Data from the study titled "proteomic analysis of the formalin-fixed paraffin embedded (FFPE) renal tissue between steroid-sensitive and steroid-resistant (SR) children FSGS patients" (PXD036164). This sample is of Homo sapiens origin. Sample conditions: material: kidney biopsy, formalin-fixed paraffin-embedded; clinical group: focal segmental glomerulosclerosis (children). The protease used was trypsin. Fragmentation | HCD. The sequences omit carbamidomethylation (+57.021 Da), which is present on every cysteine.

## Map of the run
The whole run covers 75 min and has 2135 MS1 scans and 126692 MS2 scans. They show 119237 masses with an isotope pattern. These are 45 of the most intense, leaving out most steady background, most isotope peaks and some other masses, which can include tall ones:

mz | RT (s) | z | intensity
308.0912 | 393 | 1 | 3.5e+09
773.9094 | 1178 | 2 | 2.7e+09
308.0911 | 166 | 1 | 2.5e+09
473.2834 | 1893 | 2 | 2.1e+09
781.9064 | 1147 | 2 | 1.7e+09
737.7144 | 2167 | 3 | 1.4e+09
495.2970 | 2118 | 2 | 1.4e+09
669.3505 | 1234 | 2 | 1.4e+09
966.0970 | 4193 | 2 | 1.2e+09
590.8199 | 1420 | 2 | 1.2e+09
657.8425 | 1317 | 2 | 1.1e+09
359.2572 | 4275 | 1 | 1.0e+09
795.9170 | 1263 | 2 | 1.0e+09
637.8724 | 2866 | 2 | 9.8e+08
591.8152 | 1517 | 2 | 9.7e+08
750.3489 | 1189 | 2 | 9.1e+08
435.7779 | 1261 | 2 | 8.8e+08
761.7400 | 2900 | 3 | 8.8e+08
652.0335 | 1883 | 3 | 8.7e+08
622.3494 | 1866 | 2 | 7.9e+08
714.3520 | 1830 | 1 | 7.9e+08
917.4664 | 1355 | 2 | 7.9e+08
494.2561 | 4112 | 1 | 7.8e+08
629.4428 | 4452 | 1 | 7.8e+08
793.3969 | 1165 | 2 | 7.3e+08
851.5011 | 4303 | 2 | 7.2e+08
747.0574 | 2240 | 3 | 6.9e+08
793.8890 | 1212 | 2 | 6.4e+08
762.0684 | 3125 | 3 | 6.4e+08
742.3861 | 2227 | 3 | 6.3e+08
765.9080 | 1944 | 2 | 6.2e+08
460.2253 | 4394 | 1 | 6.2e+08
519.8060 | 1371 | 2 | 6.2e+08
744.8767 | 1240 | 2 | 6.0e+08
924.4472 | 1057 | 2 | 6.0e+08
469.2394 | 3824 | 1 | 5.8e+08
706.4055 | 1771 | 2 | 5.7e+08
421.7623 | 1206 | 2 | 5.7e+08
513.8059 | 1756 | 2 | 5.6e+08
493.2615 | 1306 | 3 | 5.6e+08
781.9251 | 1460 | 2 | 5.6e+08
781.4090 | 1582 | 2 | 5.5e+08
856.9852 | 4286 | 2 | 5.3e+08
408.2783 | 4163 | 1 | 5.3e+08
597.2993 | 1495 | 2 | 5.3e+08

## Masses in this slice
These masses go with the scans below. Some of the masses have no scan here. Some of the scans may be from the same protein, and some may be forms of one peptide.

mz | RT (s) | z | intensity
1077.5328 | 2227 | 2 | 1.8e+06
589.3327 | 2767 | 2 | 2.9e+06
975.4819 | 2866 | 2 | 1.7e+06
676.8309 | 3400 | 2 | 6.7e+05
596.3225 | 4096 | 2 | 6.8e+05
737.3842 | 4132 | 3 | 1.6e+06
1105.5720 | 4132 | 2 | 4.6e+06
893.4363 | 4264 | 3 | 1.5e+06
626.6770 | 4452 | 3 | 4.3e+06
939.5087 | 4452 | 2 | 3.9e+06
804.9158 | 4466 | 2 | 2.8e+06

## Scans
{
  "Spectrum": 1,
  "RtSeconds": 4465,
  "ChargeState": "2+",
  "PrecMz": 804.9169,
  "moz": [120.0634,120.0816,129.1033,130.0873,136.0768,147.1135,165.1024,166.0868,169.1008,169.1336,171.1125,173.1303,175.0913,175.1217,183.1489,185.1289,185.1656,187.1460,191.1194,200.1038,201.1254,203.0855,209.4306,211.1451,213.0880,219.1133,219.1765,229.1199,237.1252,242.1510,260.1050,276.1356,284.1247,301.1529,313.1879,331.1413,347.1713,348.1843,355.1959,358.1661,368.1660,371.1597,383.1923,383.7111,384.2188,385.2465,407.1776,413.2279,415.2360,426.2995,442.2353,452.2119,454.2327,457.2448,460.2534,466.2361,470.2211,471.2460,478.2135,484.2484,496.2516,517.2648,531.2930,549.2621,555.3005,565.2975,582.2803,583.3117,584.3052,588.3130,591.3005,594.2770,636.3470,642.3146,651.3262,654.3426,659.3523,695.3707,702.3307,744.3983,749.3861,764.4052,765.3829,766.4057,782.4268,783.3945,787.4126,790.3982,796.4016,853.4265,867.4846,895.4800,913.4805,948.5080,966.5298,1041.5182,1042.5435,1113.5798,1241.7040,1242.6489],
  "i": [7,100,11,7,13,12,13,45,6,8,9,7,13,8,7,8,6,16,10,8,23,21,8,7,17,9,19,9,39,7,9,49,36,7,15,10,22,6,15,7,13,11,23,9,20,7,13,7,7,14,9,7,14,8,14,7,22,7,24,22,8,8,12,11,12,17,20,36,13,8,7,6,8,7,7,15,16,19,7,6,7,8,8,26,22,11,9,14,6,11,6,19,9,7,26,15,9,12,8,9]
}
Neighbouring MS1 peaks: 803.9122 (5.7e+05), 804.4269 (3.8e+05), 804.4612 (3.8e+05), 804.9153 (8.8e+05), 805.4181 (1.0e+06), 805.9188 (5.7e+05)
Explained peaks: 120.0816 [imm. F] | 166.0868 [y1] | 173.1303 [a2] | 201.1254 [b2] | 219.1133 [y2-H2O] | 237.1252 [y2] | 242.1510 [internal-AVA] | 284.1247 [internal-PDA] | 313.1879 [internal-AQL] | 347.1713 [internal-AFQ] | 368.1660 [y3] | 371.1597 [internal-SPDA] | 383.1923 [internal-PDAV] | 407.1776 [internal-FQM] | 454.2327 [internal-PDAVA] | 466.2361 [b5-H2O] | 478.2135 [y4-H2O] | 484.2484 [b5] | 565.2975 [b6-H2O] | 583.3117 [b6] | 636.3470 [b7-H2O] | 654.3426 [b7] | 764.4052 [b8-H2O] | 765.3829 [b8-NH3] | 796.4016 [precursor-NH3 2+] | 895.4800 [b9] | 948.5080 [b10-H2O] | 966.5298 [b10] | 1113.5798 [b11]
Assignment: LSPDAVAQLAFQMAF (0.99)

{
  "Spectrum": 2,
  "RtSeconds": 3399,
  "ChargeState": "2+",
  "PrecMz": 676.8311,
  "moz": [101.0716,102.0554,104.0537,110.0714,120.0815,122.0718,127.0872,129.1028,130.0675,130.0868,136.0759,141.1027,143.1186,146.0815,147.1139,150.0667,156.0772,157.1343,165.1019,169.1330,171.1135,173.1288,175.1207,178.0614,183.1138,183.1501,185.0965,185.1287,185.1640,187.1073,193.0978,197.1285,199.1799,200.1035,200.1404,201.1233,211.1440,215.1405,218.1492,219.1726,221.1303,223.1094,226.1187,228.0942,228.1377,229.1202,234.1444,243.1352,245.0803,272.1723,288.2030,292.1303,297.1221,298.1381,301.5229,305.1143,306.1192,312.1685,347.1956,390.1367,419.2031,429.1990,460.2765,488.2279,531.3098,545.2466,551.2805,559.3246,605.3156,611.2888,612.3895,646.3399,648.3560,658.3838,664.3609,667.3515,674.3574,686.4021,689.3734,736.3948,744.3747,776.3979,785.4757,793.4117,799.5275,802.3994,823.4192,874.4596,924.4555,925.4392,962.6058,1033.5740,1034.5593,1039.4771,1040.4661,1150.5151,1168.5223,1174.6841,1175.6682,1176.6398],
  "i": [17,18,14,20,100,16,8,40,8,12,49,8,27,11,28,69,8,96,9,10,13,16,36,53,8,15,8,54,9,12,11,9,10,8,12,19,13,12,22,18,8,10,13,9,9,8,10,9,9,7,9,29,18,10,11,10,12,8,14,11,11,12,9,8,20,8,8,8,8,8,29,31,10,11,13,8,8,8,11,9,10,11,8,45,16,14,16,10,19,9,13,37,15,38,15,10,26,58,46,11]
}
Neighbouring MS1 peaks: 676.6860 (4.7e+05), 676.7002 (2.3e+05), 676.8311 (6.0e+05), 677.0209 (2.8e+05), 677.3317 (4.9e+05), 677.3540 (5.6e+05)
Explained peaks: no assignments
Assignment: unknown

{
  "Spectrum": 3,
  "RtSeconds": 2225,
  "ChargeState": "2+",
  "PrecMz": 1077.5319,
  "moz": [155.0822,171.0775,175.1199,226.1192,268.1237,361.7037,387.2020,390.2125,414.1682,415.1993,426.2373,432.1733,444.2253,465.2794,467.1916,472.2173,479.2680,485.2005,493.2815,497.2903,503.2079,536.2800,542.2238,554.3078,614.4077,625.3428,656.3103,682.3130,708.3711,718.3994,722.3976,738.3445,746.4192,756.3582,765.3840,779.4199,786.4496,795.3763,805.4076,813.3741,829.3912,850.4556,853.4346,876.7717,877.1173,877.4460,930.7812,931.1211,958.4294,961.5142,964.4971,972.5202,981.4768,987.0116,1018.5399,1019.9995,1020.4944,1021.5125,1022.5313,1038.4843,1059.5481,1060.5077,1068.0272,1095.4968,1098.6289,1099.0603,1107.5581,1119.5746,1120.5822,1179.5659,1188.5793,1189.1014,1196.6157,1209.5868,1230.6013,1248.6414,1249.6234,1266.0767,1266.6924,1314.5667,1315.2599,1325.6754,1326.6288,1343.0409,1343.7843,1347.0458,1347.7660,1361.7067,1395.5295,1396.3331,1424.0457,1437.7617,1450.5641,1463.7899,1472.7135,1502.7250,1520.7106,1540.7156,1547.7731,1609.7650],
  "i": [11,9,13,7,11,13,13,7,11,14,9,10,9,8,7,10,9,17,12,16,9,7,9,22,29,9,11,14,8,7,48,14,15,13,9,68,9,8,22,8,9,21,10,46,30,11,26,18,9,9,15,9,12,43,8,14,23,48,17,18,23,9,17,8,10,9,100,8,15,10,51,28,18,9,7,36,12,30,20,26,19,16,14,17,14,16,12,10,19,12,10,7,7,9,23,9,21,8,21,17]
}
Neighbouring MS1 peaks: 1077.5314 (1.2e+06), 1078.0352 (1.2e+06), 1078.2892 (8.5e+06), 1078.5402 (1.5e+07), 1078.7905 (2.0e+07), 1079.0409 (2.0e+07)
Explained peaks: no assignments
Assignment: no peptide assigned

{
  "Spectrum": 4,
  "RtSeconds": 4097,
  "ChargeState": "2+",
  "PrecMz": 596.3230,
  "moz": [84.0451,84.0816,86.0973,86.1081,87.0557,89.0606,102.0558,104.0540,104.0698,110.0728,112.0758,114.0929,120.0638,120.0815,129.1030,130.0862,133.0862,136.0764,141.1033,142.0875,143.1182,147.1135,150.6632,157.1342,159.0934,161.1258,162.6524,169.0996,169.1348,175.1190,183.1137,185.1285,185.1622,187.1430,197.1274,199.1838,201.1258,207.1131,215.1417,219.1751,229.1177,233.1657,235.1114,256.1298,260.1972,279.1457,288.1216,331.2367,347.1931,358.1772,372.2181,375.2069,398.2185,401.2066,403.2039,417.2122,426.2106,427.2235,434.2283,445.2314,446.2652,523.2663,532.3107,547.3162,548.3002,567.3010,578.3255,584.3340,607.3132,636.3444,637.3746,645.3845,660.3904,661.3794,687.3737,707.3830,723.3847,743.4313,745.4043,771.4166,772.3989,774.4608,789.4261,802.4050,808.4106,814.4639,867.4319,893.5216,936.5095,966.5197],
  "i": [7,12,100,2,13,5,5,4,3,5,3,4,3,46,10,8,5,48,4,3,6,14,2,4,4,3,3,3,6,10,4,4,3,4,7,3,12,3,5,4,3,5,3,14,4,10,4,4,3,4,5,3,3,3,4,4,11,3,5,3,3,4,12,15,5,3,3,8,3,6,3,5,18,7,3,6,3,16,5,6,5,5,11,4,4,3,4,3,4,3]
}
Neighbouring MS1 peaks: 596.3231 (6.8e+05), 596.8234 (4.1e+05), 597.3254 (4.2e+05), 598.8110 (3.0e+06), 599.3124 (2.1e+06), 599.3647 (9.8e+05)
Explained peaks: 84.0451 [imm. E-H2O] | 84.0816 [imm. K-NH3] | 86.0973 [imm. L/I] | 87.0557 [imm. N] | 102.0558 [imm. E] | 114.0929 [a1] | 120.0815 [imm. F] | 129.1030 [y1-H2O] | 130.0862 [y1-NH3] | 142.0875 [b1] | 147.1135 [y1] | 256.1298 [b2] | 260.1972 [y2] | 288.1216 [internal-TDA] | 331.2367 [y3] | 375.2069 [a3] | 401.2066 [internal-LTDA] | 403.2039 [b3] | 446.2652 [y4] | 547.3162 [y5] | 660.3904 [y6] | 771.4166 [y7-H2O] | 772.3989 [y7-NH3] | 789.4261 [y7] | 936.5095 [y8]
Assignment: [Formyl]-LNFELTDALK (0.90)

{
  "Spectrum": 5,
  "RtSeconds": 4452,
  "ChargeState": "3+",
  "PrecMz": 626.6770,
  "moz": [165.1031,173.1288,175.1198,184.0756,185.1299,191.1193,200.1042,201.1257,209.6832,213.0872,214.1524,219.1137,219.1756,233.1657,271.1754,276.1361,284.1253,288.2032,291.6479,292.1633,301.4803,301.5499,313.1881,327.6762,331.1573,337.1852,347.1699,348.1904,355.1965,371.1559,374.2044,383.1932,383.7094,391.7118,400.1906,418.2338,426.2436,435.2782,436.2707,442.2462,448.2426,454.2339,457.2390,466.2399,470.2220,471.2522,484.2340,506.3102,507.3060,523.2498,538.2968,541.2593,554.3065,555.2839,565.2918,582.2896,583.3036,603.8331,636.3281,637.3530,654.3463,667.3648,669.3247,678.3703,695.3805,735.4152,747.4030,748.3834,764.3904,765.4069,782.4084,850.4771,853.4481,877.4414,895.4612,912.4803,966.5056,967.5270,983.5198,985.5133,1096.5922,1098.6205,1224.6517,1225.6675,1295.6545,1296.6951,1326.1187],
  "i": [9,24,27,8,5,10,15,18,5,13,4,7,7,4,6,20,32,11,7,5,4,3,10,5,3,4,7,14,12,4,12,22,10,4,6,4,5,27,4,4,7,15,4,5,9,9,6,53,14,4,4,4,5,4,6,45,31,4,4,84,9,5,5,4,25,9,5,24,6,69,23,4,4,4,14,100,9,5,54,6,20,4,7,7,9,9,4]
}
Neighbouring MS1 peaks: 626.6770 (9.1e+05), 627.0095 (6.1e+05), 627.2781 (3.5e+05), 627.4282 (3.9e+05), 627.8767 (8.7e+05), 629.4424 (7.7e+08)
Relative to scan 1, this peptide measures about 269.19 Da heavier. The peaks in common include scan 1's b2, b6 and b7. Moved by the same mass: scan 1's y1 to 435.2782 (y3 here), y2 to 506.3102 (y4 here), y3 to 637.3530 (y5 here).
Explained peaks: 173.1288 [a2] | 175.1198 [y1] | 185.1299 [internal-LA] | 191.1193 [internal-AF-CO] | 200.1042 [internal-AQ] | 201.1257 [b2] | 213.0872 [internal-PD] | 219.1137 [internal-AF] | 271.1754 [y2-NH3] | 276.1361 [internal-FQ] | 284.1253 [internal-PDA] | 288.2032 [y2] | 313.1881 [internal-AQL] | 347.1699 [internal-AFQ] | 371.1559 [internal-SPDA] | 383.1932 [internal-PDAV] | 435.2782 [y3] | 454.2339 [internal-PDAVA] | 484.2340 [b5] | 506.3102 [y4] | 565.2918 [b6-H2O] | 582.2896 [internal-PDAVAQ] | 583.3036 [b6] | 636.3281 [b7-H2O] | 637.3530 [y5] | 654.3463 [b7] | 748.3834 [y6-NH3] | 764.3904 [b8-H2O] | 765.4069 [y6] | 782.4084 [b8] | 895.4612 [y7-NH3] | 912.4803 [y7] | 966.5056 [y8-NH3] | 983.5198 [y8] | 1096.5922 [y9] | 1224.6517 [y10]
Assignment: LSPDAVAQLAFQMAFLR (0.99)

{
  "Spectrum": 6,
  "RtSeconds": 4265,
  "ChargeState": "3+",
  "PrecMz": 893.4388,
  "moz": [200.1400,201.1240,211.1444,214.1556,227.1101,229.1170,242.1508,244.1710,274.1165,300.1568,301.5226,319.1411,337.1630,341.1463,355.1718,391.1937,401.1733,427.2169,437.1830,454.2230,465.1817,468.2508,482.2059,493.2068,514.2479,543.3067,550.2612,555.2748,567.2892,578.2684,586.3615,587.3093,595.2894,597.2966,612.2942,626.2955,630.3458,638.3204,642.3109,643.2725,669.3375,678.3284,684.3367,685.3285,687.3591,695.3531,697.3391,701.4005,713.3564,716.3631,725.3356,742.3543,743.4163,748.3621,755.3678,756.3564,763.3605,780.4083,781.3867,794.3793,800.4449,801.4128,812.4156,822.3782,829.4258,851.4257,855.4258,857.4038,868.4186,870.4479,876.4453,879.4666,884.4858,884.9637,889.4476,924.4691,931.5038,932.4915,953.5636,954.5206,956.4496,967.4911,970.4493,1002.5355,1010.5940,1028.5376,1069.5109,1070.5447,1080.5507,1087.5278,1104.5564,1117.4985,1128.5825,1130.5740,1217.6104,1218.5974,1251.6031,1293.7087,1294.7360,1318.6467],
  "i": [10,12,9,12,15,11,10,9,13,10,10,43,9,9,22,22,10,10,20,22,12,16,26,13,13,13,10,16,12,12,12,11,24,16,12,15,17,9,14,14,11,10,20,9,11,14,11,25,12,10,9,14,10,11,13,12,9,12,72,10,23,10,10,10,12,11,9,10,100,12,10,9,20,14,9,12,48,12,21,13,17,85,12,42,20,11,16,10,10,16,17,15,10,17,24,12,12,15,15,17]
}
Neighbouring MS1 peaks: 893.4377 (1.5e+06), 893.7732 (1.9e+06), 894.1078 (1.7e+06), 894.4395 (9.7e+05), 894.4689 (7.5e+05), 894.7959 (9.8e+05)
Explained peaks: 227.1101 [y2] | 319.1411 [b3] | 337.1630 [y3-H2O] | 355.1718 [y3] | 391.1937 [y7 2+] | 427.2169 [internal-PSEI] | 465.1817 [b4-NH3] | 468.2508 [y4] | 482.2059 [b4] | 555.2748 [internal-PSEIQ] | 567.2892 [a5] | 578.2684 [b5-NH3] | 595.2894 [b5] | 597.2966 [y5] | 684.3367 [y6] | 725.3356 [b6-NH3] | 742.3543 [b6] | 763.3605 [y7-H2O] | 781.3867 [y7] | 868.4186 [y8] | 956.4496 [b8] | 967.4911 [y9] | 1080.5507 [y10]
Assignment: GNFYIFDVLDQDGNIVSPSEIQAH (0.99)

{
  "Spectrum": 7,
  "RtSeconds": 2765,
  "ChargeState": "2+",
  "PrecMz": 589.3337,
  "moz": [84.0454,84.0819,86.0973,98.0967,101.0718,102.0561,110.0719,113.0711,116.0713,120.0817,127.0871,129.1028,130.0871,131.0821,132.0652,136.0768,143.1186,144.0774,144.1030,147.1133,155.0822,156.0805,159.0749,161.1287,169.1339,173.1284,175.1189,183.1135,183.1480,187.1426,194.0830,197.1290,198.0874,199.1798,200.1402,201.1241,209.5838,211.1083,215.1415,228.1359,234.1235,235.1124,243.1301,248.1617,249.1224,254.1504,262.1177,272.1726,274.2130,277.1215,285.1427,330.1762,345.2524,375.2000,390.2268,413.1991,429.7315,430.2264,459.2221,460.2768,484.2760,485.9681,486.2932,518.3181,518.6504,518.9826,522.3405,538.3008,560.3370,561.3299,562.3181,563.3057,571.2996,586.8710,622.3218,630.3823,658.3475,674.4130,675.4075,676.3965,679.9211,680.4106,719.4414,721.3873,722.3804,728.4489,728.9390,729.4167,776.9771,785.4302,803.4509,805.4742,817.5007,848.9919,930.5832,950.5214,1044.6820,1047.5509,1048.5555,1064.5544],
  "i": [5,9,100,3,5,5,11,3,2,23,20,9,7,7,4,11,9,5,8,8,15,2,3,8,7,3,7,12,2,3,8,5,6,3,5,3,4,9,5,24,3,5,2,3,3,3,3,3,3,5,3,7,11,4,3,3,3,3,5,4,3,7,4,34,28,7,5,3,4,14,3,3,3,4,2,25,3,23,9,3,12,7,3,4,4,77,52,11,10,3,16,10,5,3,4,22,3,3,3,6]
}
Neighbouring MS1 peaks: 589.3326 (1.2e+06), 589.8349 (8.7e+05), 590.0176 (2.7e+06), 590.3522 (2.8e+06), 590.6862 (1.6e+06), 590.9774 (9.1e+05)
Explained peaks: no assignments
Assignment: unassigned

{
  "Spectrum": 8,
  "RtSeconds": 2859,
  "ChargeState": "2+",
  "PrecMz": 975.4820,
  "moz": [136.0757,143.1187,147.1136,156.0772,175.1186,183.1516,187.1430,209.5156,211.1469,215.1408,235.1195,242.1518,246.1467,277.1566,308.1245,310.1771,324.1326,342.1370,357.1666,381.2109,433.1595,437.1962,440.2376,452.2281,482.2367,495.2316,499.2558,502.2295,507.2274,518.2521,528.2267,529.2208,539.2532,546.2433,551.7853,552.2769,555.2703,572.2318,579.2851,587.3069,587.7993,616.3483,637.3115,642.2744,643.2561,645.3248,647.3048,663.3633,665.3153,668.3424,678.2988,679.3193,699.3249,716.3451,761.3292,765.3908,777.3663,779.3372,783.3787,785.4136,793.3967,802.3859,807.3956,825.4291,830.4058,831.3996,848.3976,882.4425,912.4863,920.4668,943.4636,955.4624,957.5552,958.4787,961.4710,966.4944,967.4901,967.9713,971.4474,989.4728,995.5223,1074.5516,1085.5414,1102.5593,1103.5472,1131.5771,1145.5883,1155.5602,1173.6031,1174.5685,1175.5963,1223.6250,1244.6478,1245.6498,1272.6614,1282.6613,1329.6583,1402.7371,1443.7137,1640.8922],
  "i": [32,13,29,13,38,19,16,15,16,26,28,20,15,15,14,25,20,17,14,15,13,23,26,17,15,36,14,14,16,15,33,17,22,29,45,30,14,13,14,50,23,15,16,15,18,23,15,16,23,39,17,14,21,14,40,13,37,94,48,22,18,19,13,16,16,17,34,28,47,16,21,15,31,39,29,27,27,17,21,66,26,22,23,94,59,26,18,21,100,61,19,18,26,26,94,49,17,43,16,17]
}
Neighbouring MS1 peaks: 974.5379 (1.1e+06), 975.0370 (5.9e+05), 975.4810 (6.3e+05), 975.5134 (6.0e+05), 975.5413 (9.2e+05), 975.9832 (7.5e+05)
Explained peaks: 235.1195 [b2] | 246.1467 [y2] | 495.2316 [b9 2+] | 507.2274 [y4] | 551.7853 [b10 2+] | 587.3069 [b11 2+] | 642.2744 [internal-PDSDLN] | 678.2988 [y6] | 761.3292 [b7-H2O] | 777.3663 [y7] | 779.3372 [b7] | 802.3859 [b15 2+] | 848.3976 [y8] | 943.4636 [y9-H2O] | 961.4710 [y9] | 971.4474 [b9-H2O] | 989.4728 [b9] | 1074.5516 [y10] | 1085.5414 [b10-NH3] | 1102.5593 [b10] | 1155.5602 [b11-H2O] | 1173.6031 [b11] | 1272.6614 [b12] | 1329.6583 [b13] | 1443.7137 [b14]
Assignment: HPDSDLNPILAVGNCTLN (0.99)

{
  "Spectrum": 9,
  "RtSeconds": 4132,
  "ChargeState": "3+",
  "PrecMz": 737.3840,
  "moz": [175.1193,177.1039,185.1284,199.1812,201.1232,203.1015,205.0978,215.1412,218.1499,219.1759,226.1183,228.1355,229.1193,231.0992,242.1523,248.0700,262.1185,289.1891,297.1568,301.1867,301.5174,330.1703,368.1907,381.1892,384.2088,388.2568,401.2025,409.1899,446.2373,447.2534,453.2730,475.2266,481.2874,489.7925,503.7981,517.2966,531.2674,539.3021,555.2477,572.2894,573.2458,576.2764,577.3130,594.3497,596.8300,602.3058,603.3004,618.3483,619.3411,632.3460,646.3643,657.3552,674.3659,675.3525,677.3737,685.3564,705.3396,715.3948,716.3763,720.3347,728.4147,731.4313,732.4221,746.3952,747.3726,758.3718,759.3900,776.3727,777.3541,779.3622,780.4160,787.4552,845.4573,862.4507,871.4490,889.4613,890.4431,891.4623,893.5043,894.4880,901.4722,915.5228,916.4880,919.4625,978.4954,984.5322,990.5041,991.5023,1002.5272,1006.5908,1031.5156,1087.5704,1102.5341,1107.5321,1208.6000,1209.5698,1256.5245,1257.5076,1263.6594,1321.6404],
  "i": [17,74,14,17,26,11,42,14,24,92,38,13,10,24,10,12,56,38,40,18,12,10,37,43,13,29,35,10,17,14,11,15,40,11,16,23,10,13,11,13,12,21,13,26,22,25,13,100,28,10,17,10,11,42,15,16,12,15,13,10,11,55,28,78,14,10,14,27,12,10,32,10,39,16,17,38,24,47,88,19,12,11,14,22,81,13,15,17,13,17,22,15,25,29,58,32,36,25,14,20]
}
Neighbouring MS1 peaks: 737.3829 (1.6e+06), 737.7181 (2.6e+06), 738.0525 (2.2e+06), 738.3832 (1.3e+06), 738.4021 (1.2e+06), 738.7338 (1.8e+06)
Explained peaks: 177.1039 [a2] | 201.1232 [y2-NH3] | 205.0978 [b2] | 218.1499 [y2] | 242.1523 [internal-VAA] | 262.1185 [b3] | 289.1891 [y3] | 297.1568 [internal-PQA] | 368.1907 [internal-PQAA] | 388.2568 [y4] | 401.2025 [internal-TEVA] | 409.1899 [b4] | 446.2373 [y8 2+] | 517.2966 [y5] | 618.3483 [y6] | 705.3396 [b7] | 731.4313 [y7] | 758.3718 [b8-H2O] | 776.3727 [b8] | 780.4160 [y15-NH3 2+] | 871.4490 [b9-H2O] | 889.4613 [b9] | 891.4623 [y8] | 901.4722 [y17 2+] | 978.4954 [y9] | 984.5322 [b10-H2O] | 1002.5272 [b10] | 1107.5321 [y10] | 1208.6000 [y11]
Assignment: GFGFPQAALITESCITEVAAK (0.99)

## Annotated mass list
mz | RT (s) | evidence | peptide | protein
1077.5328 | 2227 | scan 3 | unknown | -
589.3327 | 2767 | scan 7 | unknown | -
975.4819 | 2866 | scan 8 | HPDSDLNPILAVGNCTLN | AOX1
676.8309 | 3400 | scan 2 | unknown | -
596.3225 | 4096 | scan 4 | [Formyl]-LNFELTDALK | CPT2
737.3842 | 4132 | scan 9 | GFGFPQAALITESCITEVAAK | AOX1
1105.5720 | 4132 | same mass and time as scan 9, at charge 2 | GFGFPQAALITESCITEVAAK | AOX1
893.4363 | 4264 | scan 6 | GNFYIFDVLDQDGNIVSPSEIQAH | CPT2
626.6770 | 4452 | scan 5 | LSPDAVAQLAFQMAFLR | CPT2
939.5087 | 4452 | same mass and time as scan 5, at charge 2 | LSPDAVAQLAFQMAFLR | CPT2
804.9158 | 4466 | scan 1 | LSPDAVAQLAFQMAF | CPT2

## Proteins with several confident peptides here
- Scans 1, 4, 5 and 6: 4 peptides of Carnitine O-palmitoyltransferase 2, mitochondrial (CPT2, P23786). These scans cover residues 249-272, 415-424 and 461-477 of its 658 residues.
- Scans 8 and 9: 2 peptides of Aldehyde oxidase (AOX1, Q06278). These scans cover residues 363-380 and 922-942 of its 1338 residues.